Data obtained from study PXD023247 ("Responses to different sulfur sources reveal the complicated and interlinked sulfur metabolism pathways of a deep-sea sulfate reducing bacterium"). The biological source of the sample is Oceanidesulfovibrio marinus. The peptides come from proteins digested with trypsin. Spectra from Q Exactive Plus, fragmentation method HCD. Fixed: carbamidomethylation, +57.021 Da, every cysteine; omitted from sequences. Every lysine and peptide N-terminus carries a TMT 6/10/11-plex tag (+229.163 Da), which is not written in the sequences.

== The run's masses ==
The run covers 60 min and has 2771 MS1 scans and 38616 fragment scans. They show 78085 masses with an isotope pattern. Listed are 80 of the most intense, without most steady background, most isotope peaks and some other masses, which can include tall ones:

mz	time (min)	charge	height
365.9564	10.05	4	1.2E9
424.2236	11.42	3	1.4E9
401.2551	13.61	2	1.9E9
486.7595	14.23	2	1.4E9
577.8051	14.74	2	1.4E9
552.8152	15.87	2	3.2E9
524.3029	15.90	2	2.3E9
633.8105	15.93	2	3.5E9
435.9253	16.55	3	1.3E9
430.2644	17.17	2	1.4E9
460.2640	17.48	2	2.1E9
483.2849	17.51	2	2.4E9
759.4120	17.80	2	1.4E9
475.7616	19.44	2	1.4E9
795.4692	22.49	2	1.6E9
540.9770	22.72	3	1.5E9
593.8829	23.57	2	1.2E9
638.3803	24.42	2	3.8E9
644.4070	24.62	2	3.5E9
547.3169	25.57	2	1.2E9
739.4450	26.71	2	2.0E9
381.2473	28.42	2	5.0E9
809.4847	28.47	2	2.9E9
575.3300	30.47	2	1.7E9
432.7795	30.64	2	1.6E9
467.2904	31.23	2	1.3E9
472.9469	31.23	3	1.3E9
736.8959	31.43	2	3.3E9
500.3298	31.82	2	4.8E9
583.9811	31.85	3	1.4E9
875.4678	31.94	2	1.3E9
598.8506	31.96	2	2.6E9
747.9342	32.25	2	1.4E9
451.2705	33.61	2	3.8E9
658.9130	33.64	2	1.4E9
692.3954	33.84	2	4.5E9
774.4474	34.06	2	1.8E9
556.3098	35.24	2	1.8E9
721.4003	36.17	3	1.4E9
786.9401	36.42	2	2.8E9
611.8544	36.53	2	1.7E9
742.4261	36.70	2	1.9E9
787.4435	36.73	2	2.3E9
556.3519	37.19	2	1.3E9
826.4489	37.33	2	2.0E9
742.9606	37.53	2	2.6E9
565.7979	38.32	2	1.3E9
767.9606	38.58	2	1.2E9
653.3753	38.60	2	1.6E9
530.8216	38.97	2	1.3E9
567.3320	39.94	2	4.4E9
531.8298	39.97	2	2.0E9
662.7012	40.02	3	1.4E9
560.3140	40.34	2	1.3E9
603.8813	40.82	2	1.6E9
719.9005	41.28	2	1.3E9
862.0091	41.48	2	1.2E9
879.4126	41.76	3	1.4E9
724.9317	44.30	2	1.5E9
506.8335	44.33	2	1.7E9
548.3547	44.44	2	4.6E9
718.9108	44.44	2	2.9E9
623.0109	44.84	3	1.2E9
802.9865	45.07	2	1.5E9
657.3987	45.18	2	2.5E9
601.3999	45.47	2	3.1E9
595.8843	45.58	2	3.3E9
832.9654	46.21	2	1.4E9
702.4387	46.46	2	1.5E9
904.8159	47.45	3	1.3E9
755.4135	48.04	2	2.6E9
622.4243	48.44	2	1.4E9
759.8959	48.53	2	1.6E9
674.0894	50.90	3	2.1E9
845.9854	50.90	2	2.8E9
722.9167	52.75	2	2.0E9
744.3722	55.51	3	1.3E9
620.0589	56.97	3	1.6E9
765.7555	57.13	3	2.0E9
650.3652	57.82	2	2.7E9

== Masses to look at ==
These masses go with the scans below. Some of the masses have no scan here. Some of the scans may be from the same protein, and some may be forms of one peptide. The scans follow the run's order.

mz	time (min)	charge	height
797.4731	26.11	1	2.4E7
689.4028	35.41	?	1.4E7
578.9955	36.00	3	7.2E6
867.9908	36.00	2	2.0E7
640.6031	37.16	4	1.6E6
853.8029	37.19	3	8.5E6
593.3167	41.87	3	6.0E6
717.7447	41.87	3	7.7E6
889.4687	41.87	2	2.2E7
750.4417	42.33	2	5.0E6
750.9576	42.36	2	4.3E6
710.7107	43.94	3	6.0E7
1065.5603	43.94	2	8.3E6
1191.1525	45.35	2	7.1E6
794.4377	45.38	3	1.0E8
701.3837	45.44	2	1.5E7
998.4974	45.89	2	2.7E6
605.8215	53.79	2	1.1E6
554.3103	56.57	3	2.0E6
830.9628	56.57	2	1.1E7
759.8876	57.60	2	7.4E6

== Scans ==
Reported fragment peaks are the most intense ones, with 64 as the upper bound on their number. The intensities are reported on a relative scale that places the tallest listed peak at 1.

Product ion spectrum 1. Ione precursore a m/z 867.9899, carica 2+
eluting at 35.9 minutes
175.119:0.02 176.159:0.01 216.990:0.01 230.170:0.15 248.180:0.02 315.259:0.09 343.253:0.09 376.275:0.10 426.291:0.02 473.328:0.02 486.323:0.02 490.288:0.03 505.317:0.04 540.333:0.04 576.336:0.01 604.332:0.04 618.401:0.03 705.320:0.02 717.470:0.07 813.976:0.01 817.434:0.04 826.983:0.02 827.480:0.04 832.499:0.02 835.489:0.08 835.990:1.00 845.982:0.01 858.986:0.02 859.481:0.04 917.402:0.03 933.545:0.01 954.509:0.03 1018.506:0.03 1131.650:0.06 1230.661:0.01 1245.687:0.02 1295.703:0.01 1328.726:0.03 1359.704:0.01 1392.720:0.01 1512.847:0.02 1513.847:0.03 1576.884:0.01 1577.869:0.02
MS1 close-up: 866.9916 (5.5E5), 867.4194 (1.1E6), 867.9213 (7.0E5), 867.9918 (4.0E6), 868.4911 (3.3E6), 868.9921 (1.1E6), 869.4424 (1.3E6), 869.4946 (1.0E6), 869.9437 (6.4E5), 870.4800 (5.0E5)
Suggested sequence: IM(+15.99)NPTTDVLEK (confidence 0.99)
From: Aminotransferase class V-fold PLP-dependent enzyme (E8L03_00025, A0ABX6N9W3)
Fragment matches: 230.17 is intact tag, 315.26 is a1, 343.25 is b1, 376.28 is y1, 426.29 is b2-CH4SO, 490.29 is b2, 505.32 is y2, 540.33 is b3-CH4SO, 576.34 is a3, 604.33 is b3, 618.40 is y3, 717.47 is y4, 832.50 is y5, 835.99 is prec-CH4SO^2, 858.99 is prec-H2O^2, 859.48 is prec-NH3^2, 933.55 is y6, 954.51 is b7-CH4SO, 1018.51 is b7, 1131.65 is y8, 1230.66 is b9, 1245.69 is y9, 1295.70 is b10-CH4SO, 1328.73 is y10-CH4SO, 1359.70 is b10, 1392.72 is y10

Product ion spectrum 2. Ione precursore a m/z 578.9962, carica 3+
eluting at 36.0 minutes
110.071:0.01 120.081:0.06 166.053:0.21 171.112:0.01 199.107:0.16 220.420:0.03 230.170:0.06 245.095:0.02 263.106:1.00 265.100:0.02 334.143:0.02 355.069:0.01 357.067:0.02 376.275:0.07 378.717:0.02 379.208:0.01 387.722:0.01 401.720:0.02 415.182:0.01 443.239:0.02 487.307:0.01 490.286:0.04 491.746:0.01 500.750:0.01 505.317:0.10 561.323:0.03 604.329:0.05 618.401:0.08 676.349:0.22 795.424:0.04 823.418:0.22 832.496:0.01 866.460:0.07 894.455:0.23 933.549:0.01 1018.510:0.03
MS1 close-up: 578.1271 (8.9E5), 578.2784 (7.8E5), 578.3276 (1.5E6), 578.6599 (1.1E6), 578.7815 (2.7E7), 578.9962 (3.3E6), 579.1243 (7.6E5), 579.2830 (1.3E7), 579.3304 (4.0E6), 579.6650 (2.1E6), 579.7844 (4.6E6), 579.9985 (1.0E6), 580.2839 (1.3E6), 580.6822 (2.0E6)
The same neutral mass as scan 1, at another charge and at about the same time. Shared peaks include that scan's b2, b3, b7, y1, y2, y3, y5 and y6.
Suggested sequence: IM(+15.99)NPTTDVLEK (confidence 0.90)
From: Aminotransferase class V-fold PLP-dependent enzyme (E8L03_00025, A0ABX6N9W3)
Fragment matches: 230.17 is intact tag, 376.28 is y1, 487.31 is y2-H2O, 490.29 is b2, 505.32 is y2, 604.33 is b3, 618.40 is y3, 832.50 is y5, 933.55 is y6, 1018.51 is b7

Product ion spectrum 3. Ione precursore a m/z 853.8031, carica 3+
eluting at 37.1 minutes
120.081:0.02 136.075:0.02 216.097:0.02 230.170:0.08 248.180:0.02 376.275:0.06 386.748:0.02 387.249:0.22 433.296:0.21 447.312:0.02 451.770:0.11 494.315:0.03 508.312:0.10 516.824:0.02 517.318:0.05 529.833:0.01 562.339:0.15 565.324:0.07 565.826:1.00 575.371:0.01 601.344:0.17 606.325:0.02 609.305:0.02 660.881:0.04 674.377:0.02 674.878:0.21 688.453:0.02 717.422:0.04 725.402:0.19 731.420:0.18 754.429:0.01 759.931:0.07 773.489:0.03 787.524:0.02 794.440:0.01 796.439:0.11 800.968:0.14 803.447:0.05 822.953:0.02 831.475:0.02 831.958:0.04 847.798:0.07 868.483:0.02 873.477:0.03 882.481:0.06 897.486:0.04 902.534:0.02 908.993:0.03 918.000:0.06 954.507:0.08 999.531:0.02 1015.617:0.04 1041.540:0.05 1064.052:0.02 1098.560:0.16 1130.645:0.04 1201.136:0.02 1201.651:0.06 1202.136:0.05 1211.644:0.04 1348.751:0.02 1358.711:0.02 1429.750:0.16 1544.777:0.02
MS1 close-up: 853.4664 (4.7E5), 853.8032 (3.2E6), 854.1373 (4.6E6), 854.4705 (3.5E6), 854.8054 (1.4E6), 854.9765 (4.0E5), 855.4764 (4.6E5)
Suggested sequence: AKDEIN(+0.98)AFLGSGTAYEGK (confidence 0.98)
From: Polymer-forming cytoskeletal protein (DQK91_04625, A0A6P1ZJQ1)
Fragment matches: 120.08 is immonium F, 136.08 is immonium Y, 230.17 is intact tag, 376.28 is y1, 387.25 is b3^2, 433.30 is y2, 451.77 is b4^2, 508.31 is b5^2, 562.34 is y3, 565.83 is b6^2, 601.34 is b7^2, 606.33 is y10^2, 674.88 is b8^2, 725.40 is y4, 731.42 is b9^2, 759.93 is b10^2, 773.49 is b3, 794.44 is b11-H2O^2, 796.44 is y5, 803.45 is b11^2, 822.95 is b12-H2O^2, 831.96 is b12^2, 847.80 is prec-H2O^3, 873.48 is b13-H2O^2, 882.48 is b13^2, 897.49 is y6, 902.53 is b4, 908.99 is b14-H2O^2, 918.00 is b14^2, 954.51 is y7, 999.53 is b15^2, 1015.62 is b5, 1041.54 is y8, 1064.05 is b16^2, 1098.56 is y9, 1130.65 is b6, 1211.64 is y10, 1348.75 is b8, 1358.71 is y11, 1429.75 is y12, 1544.78 is y13

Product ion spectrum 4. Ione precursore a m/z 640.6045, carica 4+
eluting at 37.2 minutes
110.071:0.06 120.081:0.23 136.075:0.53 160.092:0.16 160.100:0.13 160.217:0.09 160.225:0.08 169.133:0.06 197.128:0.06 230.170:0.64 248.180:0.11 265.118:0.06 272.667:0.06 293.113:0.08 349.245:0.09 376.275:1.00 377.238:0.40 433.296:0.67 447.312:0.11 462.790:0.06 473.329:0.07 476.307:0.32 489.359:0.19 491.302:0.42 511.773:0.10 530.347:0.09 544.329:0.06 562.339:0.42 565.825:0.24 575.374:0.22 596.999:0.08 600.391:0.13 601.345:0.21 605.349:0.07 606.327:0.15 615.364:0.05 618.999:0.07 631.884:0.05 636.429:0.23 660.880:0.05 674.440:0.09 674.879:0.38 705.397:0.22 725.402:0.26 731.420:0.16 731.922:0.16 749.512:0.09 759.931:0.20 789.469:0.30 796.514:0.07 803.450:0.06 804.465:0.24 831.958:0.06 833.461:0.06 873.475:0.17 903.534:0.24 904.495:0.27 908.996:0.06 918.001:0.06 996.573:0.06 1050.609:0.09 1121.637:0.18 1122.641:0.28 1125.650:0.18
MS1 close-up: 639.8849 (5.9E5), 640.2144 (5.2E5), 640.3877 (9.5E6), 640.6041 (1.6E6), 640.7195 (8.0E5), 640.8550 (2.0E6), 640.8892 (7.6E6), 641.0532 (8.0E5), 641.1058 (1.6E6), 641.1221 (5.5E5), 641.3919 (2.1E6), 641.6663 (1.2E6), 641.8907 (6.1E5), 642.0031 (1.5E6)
Same neutral mass as scan 3, in a different charge state and at about the same time. Recurring here: that scan's b11^2, b12^2, b14^2, y1, y2, y3, y4 and y10^2.
Suggested sequence: AKDEIN(+0.98)AFLGSGTAYEGK (confidence 0.90)
From: Polymer-forming cytoskeletal protein (DQK91_04625, A0A6P1ZJQ1)
Fragment matches: 120.08 is immonium F, 136.08 is immonium Y, 230.17 is intact tag, 265.12 is internal YE-CO, 272.67 is y3-H2O^2, 293.11 is internal YE, 376.28 is y1, 433.30 is y2, 544.33 is y3-H2O, 562.34 is y3, 565.83 is b6^2, 601.35 is b7^2, 606.33 is y10^2, 674.88 is b8^2, 725.40 is y4, 731.42 is b9^2, 731.92 is b9^2 13C, 759.93 is b10^2, 803.45 is b11^2, 831.96 is b12^2, 873.48 is b13-H2O^2, 909.00 is b14-H2O^2, 918.00 is b14^2

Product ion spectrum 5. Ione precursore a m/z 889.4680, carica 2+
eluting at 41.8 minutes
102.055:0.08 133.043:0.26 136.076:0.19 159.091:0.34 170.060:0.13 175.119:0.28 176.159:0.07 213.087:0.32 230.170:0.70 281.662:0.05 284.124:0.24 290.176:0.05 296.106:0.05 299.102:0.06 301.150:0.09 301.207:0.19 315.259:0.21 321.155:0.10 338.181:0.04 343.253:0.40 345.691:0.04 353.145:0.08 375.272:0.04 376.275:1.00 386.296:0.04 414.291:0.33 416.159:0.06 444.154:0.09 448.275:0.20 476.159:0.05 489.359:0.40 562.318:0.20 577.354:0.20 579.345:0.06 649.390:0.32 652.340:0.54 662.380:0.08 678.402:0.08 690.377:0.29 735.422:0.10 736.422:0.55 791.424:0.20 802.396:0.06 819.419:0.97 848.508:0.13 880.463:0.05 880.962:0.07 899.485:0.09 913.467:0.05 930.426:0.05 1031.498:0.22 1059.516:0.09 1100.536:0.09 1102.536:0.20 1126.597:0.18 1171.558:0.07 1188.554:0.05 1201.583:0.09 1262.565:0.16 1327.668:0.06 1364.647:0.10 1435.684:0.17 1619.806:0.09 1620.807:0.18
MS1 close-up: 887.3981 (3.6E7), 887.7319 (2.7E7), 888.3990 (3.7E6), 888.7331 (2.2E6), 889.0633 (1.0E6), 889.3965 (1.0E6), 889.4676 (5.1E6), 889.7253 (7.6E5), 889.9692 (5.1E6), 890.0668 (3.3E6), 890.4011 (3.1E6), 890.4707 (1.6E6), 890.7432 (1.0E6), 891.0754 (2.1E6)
Suggested sequence: LAYTGLYDSNIYR (confidence 0.99)
From: Beta-barrel porin 2 (E8L03_20175, A0ABX6NK90)
Fragment matches: 136.08 is immonium Y, 175.12 is y1, 230.17 is intact tag, 315.26 is a1, 321.16 is y2-NH3, 338.18 is y2, 343.25 is b1, 386.30 is a2, 414.29 is b2, 577.35 is b3, 652.34 is y5, 678.40 is b4, 735.42 is b5, 848.51 is b6, 880.46 is prec-H2O^2, 880.96 is prec-NH3^2, 930.43 is y7, 1100.54 is y9, 1126.60 is b8, 1201.58 is y10, 1327.67 is b10, 1364.65 is y11, 1435.68 is y12

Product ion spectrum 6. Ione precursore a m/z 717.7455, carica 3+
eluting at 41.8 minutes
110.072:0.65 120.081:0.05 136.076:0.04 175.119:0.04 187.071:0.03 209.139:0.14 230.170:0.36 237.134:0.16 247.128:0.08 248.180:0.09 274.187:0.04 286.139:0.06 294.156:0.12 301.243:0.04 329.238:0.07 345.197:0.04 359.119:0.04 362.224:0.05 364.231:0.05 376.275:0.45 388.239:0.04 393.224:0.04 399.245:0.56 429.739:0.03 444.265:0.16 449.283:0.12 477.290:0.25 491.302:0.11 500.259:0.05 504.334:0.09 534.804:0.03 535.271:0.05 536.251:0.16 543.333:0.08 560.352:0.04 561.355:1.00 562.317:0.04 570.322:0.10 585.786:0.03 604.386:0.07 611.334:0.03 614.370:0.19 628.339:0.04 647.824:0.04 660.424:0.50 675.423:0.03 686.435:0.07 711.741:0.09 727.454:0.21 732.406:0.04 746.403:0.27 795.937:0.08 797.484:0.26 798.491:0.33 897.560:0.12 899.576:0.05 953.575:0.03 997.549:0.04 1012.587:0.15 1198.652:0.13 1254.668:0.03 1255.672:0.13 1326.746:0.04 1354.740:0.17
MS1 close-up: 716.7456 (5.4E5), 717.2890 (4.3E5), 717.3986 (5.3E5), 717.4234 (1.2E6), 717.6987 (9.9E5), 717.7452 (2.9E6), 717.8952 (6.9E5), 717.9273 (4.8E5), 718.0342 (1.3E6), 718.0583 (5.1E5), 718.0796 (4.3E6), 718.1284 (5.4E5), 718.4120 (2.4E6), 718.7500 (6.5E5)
Suggested sequence: VDVALAVDADGVHVGQK (confidence 0.99)
From: Thiamine-phosphate synthase (thiE, A0ABX6NDD4)
Fragment matches: 110.07 is immonium H, 187.07 is internal DA, 209.14 is internal VH-CO, 230.17 is intact tag, 237.13 is internal VH, 286.14 is internal DVA, 294.16 is internal GVH, 301.24 is a1, 329.24 is b1, 359.12 is internal DADG, 376.28 is y1, 393.22 is internal GVHV, 399.25 is y5^2, 444.27 is b2, 477.29 is y7^2, 504.33 is y2, 534.80 is y8^2, 543.33 is b3, 561.36 is y3, 570.32 is y9^2, 614.37 is b4, 660.42 is y4, 711.74 is prec-H2O^3, 727.45 is b5, 746.40 is b13^2, 795.94 is b14^2, 797.48 is y5, 798.49 is b6, 897.56 is b7, 953.58 is y7, 1012.59 is b8, 1198.65 is b10, 1254.67 is y10, 1255.67 is b11, 1326.75 is a12, 1354.74 is b12

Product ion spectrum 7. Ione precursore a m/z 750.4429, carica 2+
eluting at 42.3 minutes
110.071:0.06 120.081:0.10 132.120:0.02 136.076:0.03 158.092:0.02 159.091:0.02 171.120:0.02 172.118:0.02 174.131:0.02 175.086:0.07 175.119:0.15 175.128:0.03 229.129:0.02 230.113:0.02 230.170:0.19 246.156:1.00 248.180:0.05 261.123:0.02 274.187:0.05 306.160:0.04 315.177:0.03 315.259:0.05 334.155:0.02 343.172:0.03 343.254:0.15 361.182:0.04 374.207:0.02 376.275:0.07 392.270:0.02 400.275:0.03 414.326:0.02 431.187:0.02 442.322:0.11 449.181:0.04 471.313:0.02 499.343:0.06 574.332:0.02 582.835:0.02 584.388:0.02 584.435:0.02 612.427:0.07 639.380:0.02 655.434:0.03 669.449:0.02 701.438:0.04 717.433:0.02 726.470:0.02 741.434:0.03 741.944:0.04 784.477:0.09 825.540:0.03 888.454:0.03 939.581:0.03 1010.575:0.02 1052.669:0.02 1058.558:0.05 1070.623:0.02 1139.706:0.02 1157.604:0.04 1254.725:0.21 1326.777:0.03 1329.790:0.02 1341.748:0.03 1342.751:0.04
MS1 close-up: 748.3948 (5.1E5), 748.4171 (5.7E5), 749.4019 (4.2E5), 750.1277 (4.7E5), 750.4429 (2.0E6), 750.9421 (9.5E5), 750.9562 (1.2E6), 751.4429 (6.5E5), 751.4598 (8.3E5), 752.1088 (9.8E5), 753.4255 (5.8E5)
Suggested sequence: LVGIGGVNLSN(+0.98)AR (confidence 0.99)
From: Thiamine-phosphate synthase (thiE, A0ABX6NDD4)
Fragment matches: 158.09 is y1-NH3, 175.12 is y1, 229.13 is y2-NH3, 230.17 is intact tag, 246.16 is y2, 315.26 is a1, 343.17 is y3-H2O, 343.25 is b1, 361.18 is y3, 414.33 is a2, 431.19 is y4-NH3, 442.32 is b2, 499.34 is b3, 584.44 is a4, 612.43 is b4, 669.45 is b5, 726.47 is b6, 741.43 is prec-H2O^2, 825.54 is b7, 888.45 is y9, 939.58 is b8, 1052.67 is b9, 1058.56 is y11, 1139.71 is b10, 1254.73 is b11

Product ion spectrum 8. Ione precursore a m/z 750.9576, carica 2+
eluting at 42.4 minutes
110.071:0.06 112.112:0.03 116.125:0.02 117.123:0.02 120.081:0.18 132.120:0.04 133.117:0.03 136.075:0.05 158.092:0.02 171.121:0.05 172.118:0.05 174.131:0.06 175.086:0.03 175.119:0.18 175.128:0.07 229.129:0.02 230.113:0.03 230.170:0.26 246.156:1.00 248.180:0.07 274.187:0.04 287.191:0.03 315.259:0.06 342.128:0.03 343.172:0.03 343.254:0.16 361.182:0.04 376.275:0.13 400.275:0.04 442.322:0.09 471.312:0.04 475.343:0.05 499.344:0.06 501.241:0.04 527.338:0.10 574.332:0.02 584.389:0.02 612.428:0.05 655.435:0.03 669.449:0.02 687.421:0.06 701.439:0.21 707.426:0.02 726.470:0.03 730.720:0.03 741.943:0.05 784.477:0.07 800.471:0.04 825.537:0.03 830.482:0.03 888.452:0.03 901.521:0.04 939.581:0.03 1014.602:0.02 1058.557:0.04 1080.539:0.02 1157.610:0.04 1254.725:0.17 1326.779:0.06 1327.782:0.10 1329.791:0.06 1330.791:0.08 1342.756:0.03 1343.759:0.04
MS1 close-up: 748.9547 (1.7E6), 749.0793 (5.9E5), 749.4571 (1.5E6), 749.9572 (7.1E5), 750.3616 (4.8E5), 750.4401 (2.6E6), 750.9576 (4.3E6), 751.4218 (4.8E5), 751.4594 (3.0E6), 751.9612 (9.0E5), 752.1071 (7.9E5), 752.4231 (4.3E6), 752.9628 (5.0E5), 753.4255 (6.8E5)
Suggested sequence: LVGIGGVNLSN(+0.98)AR at M+1 (confidence 0.90)
From: Thiamine-phosphate synthase (thiE, A0ABX6NDD4)
Fragment matches: 158.09 is y1-NH3, 175.12 is y1, 229.13 is y2-NH3, 230.17 is intact tag, 246.16 is y2, 315.26 is a1, 343.17 is y3-H2O, 343.25 is b1, 361.18 is y3, 442.32 is b2, 499.34 is b3, 612.43 is b4, 669.45 is b5, 726.47 is b6, 825.54 is b7, 888.45 is y9, 939.58 is b8, 1058.56 is y11, 1254.73 is b11

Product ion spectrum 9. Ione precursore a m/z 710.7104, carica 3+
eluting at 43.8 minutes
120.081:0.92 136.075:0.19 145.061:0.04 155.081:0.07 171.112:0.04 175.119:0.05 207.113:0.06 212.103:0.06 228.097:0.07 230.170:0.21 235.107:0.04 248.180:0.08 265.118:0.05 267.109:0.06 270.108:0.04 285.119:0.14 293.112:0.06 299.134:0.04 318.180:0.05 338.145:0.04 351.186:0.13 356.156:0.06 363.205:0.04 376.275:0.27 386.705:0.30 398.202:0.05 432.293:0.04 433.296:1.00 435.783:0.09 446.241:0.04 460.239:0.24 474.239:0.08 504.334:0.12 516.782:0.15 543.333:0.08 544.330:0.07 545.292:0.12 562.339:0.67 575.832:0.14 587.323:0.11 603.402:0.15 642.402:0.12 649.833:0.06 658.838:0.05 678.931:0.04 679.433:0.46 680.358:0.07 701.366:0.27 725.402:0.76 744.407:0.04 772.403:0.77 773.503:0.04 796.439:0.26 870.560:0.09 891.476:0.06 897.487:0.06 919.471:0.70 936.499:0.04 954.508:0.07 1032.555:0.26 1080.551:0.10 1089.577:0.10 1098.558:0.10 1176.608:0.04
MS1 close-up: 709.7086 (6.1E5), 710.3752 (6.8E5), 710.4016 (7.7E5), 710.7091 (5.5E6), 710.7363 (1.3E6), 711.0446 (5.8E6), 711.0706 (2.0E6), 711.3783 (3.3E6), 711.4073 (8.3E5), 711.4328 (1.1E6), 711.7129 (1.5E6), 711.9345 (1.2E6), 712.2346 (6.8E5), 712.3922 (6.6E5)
Against scan 3, the neutral mass is about 429.28 Da lighter. Recurring here: scan 3's y1, y2, y3, y4, y5, y6, y7 and y9. Moved by the same mass: that scan's b6 to 701.37 (b4 here), b8 to 919.47 (b6 here).
Suggested sequence: DEINAFLGSGTAYEGK (confidence 0.99)
From: Polymer-forming cytoskeletal protein (DQK91_04625, A0A6P1ZJQ1)
Fragment matches: 120.08 is immonium F, 136.08 is immonium Y, 145.06 is internal GS, 171.11 is internal LG, 207.11 is internal AY-CO, 230.17 is intact tag, 235.11 is internal AY, 265.12 is internal YE-CO, 293.11 is internal YE, 318.18 is internal FLG, 363.21 is y4^2, 376.28 is y1, 433.30 is y2, 446.24 is a2, 474.24 is b2, 544.33 is y3-H2O, 562.34 is y3, 587.32 is b3, 701.37 is b4, 725.40 is y4, 744.41 is a5, 772.40 is b5, 796.44 is y5, 891.48 is a6, 897.49 is y6, 919.47 is b6, 936.50 is y7-H2O, 954.51 is y7, 1032.56 is b7, 1080.55 is y9-H2O, 1089.58 is b8, 1098.56 is y9, 1176.61 is b9

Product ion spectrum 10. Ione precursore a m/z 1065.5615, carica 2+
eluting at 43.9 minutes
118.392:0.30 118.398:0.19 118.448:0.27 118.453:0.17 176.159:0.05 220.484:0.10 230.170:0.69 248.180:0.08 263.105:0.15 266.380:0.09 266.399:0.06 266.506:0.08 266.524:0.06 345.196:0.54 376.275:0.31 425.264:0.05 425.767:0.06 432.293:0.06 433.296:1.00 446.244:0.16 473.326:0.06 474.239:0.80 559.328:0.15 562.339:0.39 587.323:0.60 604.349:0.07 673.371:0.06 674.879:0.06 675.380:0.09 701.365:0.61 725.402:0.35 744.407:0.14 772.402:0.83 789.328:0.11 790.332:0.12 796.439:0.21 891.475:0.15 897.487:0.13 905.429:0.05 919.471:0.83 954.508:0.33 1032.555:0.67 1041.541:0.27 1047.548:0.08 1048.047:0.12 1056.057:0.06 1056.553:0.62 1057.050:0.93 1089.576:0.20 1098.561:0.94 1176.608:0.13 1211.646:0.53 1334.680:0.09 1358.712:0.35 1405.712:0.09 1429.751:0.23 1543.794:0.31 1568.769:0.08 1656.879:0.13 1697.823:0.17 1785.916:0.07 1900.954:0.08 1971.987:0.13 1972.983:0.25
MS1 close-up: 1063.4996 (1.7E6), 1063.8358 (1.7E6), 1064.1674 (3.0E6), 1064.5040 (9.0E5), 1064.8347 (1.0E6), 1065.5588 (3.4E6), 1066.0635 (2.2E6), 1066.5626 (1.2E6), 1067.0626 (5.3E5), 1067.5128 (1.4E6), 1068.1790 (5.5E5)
Same neutral mass as scan 9, at another charge and at about the same time. Recurring here: scan 9's y1, y2, y3, y4, y5, y6, y7 and y9.
Suggested sequence: DEINAFLGSGTAYEGK (confidence 0.99)
From: Polymer-forming cytoskeletal protein (DQK91_04625, A0A6P1ZJQ1)
Fragment matches: 230.17 is intact tag, 345.20 is b1, 376.28 is y1, 433.30 is y2, 446.24 is a2, 474.24 is b2, 559.33 is a3, 562.34 is y3, 587.32 is b3, 673.37 is a4, 701.37 is b4, 725.40 is y4, 744.41 is a5, 772.40 is b5, 796.44 is y5, 891.48 is a6, 897.49 is y6, 919.47 is b6, 954.51 is y7, 1032.56 is b7, 1041.54 is y8, 1056.55 is prec-H2O^2, 1057.05 is prec-NH3^2, 1089.58 is b8, 1098.56 is y9, 1176.61 is b9, 1211.65 is y10, 1334.68 is b11, 1358.71 is y11, 1405.71 is b12, 1429.75 is y12, 1543.79 is y13, 1568.77 is b13, 1656.88 is y14, 1697.82 is b14, 1785.92 is y15

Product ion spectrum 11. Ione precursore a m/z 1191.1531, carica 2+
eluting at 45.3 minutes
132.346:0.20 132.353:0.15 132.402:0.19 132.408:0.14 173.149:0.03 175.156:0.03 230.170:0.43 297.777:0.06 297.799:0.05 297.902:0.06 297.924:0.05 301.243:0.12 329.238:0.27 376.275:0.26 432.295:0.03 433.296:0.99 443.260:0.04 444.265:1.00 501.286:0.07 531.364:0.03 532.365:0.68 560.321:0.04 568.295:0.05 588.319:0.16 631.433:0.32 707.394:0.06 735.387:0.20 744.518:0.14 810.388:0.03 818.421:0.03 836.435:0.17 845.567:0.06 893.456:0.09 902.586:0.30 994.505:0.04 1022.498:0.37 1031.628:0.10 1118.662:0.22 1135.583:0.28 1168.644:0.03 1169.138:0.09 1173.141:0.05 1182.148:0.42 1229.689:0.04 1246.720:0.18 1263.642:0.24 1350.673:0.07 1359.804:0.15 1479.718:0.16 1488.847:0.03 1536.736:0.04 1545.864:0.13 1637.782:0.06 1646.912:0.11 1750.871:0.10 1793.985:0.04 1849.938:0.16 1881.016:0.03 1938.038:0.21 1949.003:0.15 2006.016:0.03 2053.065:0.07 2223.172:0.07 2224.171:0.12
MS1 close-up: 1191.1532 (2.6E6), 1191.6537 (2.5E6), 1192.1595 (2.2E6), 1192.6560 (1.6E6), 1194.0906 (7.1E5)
Suggested sequence: VDGSFTGEIQSEGTLVVGK (confidence 0.99)
From: Polymer-forming cytoskeletal protein (DQK91_04625, A0A6P1ZJQ1)
Fragment matches: 230.17 is intact tag, 301.24 is a1, 329.24 is b1, 376.28 is y1, 433.30 is y2, 444.27 is b2, 501.29 is b3, 532.37 is y3, 560.32 is a4, 588.32 is b4, 631.43 is y4, 707.39 is a5, 735.39 is b5, 744.52 is y5, 818.42 is b6-H2O, 836.44 is b6, 845.57 is y6, 893.46 is b7, 902.59 is y7, 994.51 is a8, 1022.50 is b8, 1031.63 is y8, 1118.66 is y9, 1135.58 is b9, 1182.15 is prec-H2O^2, 1229.69 is y10-NH3, 1246.72 is y10, 1263.64 is b10, 1350.67 is b11, 1359.80 is y11, 1479.72 is b12, 1488.85 is y12, 1536.74 is b13, 1545.86 is y13, 1637.78 is b14, 1646.91 is y14, 1750.87 is b15, 1793.99 is y15, 1849.94 is b16, 1881.02 is y16, 1938.04 is y17, 1949.00 is b17, 2006.02 is b18, 2053.07 is y18

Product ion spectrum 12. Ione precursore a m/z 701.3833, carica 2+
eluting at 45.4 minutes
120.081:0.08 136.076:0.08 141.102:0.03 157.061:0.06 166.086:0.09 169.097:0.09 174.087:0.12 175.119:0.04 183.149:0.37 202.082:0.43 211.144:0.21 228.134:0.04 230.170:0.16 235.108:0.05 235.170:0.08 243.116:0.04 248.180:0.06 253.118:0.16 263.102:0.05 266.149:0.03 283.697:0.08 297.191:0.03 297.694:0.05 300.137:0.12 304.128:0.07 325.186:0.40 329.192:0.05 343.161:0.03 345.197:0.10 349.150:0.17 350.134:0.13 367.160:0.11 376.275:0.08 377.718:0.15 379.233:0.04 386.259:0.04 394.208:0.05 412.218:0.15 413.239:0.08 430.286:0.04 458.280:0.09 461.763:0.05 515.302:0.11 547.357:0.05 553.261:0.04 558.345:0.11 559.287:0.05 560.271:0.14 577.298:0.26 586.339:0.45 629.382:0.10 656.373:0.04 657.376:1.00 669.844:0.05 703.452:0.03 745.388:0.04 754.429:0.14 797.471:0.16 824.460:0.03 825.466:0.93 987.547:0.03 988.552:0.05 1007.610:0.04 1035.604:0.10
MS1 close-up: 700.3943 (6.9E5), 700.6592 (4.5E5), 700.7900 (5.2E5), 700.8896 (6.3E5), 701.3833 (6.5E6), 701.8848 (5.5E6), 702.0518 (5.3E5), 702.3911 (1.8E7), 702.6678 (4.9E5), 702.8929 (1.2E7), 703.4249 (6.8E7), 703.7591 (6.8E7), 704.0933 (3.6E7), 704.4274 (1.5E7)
Suggested sequence: DIGAAPAPINSF (confidence 0.99)
From: Aminotransferase class V-fold PLP-dependent enzyme (E8L03_00025, A0ABX6N9W3)
Fragment matches: 120.08 is immonium F, 141.10 is internal AP-CO, 166.09 is y1, 169.10 is internal AP, 174.09 is internal NS-CO, 183.15 is internal PI-CO, 202.08 is internal NS, 211.14 is internal PI, 228.13 is internal IN, 230.17 is intact tag, 235.11 is y2-H2O, 253.12 is y2, 266.15 is internal PAP, 325.19 is internal PIN, 345.20 is b1, 349.15 is y3-H2O, 350.13 is y3-NH3, 367.16 is y3, 379.23 is internal PAPI, 412.22 is internal PINS, 430.29 is a2, 458.28 is b2, 515.30 is b3, 558.35 is a4, 559.29 is y5-H2O, 560.27 is y5-NH3, 577.30 is y5, 586.34 is b4, 629.38 is a5, 657.38 is b5, 745.39 is y7, 754.43 is b6, 797.47 is a7, 825.47 is b7, 1007.61 is a9, 1035.60 is b9

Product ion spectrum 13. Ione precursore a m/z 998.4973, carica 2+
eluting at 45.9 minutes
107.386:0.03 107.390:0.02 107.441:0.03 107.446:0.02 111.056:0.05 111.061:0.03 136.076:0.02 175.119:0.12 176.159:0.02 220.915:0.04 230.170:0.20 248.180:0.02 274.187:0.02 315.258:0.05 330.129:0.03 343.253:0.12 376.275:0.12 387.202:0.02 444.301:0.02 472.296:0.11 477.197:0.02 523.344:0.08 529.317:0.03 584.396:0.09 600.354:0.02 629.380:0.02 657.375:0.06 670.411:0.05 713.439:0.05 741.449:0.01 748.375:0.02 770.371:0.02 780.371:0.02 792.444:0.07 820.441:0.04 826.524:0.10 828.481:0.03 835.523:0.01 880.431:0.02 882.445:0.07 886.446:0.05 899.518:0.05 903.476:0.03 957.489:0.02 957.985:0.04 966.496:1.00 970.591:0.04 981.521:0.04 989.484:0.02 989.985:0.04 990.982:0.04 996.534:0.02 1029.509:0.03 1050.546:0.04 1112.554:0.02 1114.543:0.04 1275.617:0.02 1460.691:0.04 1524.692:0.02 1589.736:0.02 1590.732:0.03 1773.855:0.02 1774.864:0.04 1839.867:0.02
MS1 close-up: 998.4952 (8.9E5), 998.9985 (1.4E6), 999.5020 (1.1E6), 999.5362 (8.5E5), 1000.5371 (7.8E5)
Suggested sequence: LEGQYM(+15.99)FPSNFYVR (confidence 0.99)
From: Beta-barrel porin 2 (E8L03_20175, A0ABX6NK90)
Fragment matches: 136.08 is immonium Y, 175.12 is y1, 230.17 is intact tag, 274.19 is y2, 315.26 is a1, 343.25 is b1, 444.30 is a2, 472.30 is b2, 529.32 is b3, 629.38 is a4, 657.38 is b4, 792.44 is a5, 820.44 is b5, 882.45 is y7, 903.48 is b6-CH4SO, 966.50 is prec-CH4SO^2, 989.48 is prec-H2O^2, 989.99 is prec-NH3^2, 1029.51 is y8, 1050.55 is b7-CH4SO, 1112.55 is y9-CH4SO, 1114.54 is b7, 1275.62 is y10-CH4SO, 1460.69 is y12-CH4SO, 1524.69 is y12, 1589.74 is y13-CH4SO, 1590.73 is y13-CH4SO 13C

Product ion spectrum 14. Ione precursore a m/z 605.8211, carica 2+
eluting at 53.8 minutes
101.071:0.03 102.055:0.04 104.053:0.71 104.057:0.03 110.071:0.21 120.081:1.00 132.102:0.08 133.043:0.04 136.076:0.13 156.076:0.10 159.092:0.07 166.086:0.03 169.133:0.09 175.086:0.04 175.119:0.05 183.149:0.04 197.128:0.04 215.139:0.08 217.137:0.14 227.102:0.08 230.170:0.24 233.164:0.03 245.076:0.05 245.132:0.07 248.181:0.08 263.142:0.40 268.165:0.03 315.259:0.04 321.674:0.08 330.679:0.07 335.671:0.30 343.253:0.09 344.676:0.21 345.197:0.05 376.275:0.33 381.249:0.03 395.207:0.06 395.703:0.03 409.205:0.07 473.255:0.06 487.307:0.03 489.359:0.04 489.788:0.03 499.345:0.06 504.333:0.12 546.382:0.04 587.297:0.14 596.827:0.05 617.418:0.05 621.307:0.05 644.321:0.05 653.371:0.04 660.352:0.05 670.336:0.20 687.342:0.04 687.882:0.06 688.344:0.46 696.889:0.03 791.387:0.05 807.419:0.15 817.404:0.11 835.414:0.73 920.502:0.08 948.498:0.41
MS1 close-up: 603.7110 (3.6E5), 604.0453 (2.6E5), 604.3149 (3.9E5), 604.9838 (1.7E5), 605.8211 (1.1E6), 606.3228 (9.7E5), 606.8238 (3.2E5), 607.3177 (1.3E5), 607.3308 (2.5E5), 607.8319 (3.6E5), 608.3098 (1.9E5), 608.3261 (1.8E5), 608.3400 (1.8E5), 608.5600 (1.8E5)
Suggested sequence: DQNTFLML (confidence 0.99)
From: Beta-barrel porin 2 (E8L03_20175, A0ABX6NK90)
Fragment matches: 101.07 is immonium Q, 104.05 is immonium M, 120.08 is immonium F, 132.10 is y1, 230.17 is intact tag, 245.13 is y2-H2O, 263.14 is y2, 345.20 is b1, 473.26 is b2, 587.30 is b3, 660.35 is a4, 670.34 is b4-H2O, 688.34 is b4, 807.42 is a5, 817.40 is b5-H2O, 835.41 is b5, 920.50 is a6, 948.50 is b6

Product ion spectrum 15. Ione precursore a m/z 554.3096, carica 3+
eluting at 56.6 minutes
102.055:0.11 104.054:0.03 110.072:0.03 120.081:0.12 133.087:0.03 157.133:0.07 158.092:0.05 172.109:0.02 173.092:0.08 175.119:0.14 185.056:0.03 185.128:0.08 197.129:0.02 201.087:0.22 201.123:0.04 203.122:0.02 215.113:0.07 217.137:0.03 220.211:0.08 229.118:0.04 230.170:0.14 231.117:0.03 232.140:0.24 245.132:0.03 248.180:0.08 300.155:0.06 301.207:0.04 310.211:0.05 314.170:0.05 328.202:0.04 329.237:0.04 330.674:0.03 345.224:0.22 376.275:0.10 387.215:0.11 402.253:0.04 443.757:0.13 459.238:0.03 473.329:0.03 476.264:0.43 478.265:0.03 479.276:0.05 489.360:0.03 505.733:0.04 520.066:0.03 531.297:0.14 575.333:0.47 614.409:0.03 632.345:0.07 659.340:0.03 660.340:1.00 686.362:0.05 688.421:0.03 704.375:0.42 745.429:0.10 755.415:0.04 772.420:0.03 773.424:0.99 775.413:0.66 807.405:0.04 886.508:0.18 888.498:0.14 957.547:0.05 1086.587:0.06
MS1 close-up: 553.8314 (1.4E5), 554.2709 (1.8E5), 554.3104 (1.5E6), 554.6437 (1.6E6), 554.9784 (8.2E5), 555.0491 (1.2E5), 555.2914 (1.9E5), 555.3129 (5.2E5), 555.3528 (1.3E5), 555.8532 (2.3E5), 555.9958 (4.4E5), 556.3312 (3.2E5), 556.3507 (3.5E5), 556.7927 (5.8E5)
Suggested sequence: ATEELLAEVMLGR (confidence 0.99)
From: Thiamine-phosphate synthase (thiE, A0ABX6NDD4)
Fragment matches: 102.06 is immonium E, 104.05 is immonium M, 157.13 is internal LA-CO, 158.09 is y1-NH3, 173.09 is internal AE-CO, 175.12 is y1, 185.13 is internal LA, 201.09 is internal AE, 201.12 is internal EV-CO, 203.12 is internal VM-CO, 215.11 is y2-NH3, 217.14 is internal ML-CO, 229.12 is internal EV, 230.17 is intact tag, 231.12 is internal VM, 232.14 is y2, 245.13 is internal ML, 300.16 is internal AEV, 301.21 is b1, 314.17 is internal LAE, 328.20 is y3-NH3, 345.22 is y3, 402.25 is b2, 459.24 is y4-NH3, 476.26 is y4, 531.30 is b3, 575.33 is y5, 632.35 is a4, 660.34 is b4, 686.36 is y6-H2O, 704.38 is y6, 745.43 is a5, 755.42 is b5-H2O, 773.42 is b5, 775.41 is y7, 886.51 is b6, 888.50 is y8, 957.55 is b7, 1086.59 is b8

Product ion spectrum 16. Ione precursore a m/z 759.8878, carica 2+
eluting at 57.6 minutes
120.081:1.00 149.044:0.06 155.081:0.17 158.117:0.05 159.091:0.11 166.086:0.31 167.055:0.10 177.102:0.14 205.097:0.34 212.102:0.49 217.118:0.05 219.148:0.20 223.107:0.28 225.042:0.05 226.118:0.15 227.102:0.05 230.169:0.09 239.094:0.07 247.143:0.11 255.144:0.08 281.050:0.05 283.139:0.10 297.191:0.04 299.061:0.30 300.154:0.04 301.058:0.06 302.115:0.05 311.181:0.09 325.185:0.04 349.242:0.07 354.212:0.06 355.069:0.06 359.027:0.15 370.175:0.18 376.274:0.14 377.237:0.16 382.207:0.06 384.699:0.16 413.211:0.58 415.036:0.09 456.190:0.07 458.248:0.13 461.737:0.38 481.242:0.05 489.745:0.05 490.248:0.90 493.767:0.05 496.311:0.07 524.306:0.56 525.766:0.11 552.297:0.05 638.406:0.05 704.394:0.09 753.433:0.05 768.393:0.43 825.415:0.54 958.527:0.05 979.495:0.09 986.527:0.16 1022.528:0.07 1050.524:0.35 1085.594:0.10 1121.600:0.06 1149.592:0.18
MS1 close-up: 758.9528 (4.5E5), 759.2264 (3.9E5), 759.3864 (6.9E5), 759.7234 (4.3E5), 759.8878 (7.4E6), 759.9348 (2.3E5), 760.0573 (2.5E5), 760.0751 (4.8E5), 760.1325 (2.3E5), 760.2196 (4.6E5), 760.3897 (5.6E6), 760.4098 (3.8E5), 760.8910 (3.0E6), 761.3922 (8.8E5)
Suggested sequence: FFPM(+15.99)GPGAVFGF (confidence 0.99)
From: Aminotransferase class V-fold PLP-dependent enzyme (E8L03_00025, A0ABX6N9W3)
Fragment matches: 120.08 is immonium F, 166.09 is y1, 205.10 is y2-H2O, 212.10 is internal GPG, 223.11 is y2, 226.12 is internal PGA, 230.17 is intact tag, 283.14 is internal GPGA, 302.12 is internal PM(+15.99)G, 325.19 is internal PGAV, 349.24 is a1, 370.18 is y3, 377.24 is b1, 456.19 is internal PM(+15.99)GPG, 496.31 is a2, 524.31 is b2, 704.39 is b4-CH4SO, 768.39 is b4, 825.42 is b5, 979.50 is b7, 986.53 is b8-CH4SO, 1022.53 is a8, 1050.52 is b8, 1085.59 is b9-CH4SO, 1121.60 is a9, 1149.59 is b9

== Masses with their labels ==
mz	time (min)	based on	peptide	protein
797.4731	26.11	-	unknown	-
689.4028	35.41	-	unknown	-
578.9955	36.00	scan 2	IM(+15.99)NPTTDVLEK	Aminotransferase class V-fold PLP-dependent enzyme (A0ABX6N9W3)
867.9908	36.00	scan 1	IM(+15.99)NPTTDVLEK	Aminotransferase class V-fold PLP-dependent enzyme (A0ABX6N9W3)
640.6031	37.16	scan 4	AKDEIN(+0.98)AFLGSGTAYEGK	Polymer-forming cytoskeletal protein (A0A6P1ZJQ1)
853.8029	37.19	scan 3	AKDEIN(+0.98)AFLGSGTAYEGK	Polymer-forming cytoskeletal protein (A0A6P1ZJQ1)
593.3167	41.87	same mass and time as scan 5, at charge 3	LAYTGLYDSNIYR	Beta-barrel porin 2 (A0ABX6NK90)
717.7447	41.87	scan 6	VDVALAVDADGVHVGQK	thiE
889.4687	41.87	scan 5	LAYTGLYDSNIYR	Beta-barrel porin 2 (A0ABX6NK90)
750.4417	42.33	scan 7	LVGIGGVNLSN(+0.98)AR	thiE
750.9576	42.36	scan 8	LVGIGGVNLSN(+0.98)AR at M+1	thiE
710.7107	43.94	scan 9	DEINAFLGSGTAYEGK	Polymer-forming cytoskeletal protein (A0A6P1ZJQ1)
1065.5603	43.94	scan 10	DEINAFLGSGTAYEGK	Polymer-forming cytoskeletal protein (A0A6P1ZJQ1)
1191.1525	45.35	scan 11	VDGSFTGEIQSEGTLVVGK	Polymer-forming cytoskeletal protein (A0A6P1ZJQ1)
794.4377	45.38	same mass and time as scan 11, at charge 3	VDGSFTGEIQSEGTLVVGK	Polymer-forming cytoskeletal protein (A0A6P1ZJQ1)
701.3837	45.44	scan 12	DIGAAPAPINSF	Aminotransferase class V-fold PLP-dependent enzyme (A0ABX6N9W3)
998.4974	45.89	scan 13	LEGQYM(+15.99)FPSNFYVR	Beta-barrel porin 2 (A0ABX6NK90)
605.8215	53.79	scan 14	DQNTFLML	Beta-barrel porin 2 (A0ABX6NK90)
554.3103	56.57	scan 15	ATEELLAEVMLGR	thiE
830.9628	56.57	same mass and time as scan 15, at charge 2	ATEELLAEVMLGR	thiE
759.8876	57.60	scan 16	FFPM(+15.99)GPGAVFGF	Aminotransferase class V-fold PLP-dependent enzyme (A0ABX6N9W3)

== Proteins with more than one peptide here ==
- Scans 1, 2, 12 and 16: 3 peptides of Aminotransferase class V-fold PLP-dependent enzyme (E8L03_00025, A0ABX6N9W3). These scans cover residues 58-68, 275-286 and 339-350 of its 433 residues.
- Scans 3, 4, 9, 10 and 11: 3 peptides of Polymer-forming cytoskeletal protein (DQK91_04625, A0A6P1ZJQ1). These scans cover residues 2-19 and 28-46 of its 145 residues.
- Scans 5, 13 and 14: 3 peptides of Beta-barrel porin 2 (E8L03_20175, A0ABX6NK90). These scans cover residues 58-70, 94-101 and 125-138 of its 427 residues.
- Scans 6, 7, 8 and 15: 3 peptides of Thiamine-phosphate synthase (thiE, A0ABX6NDD4). These scans cover residues 74-90, 171-183 and 208-220 of its 223 residues.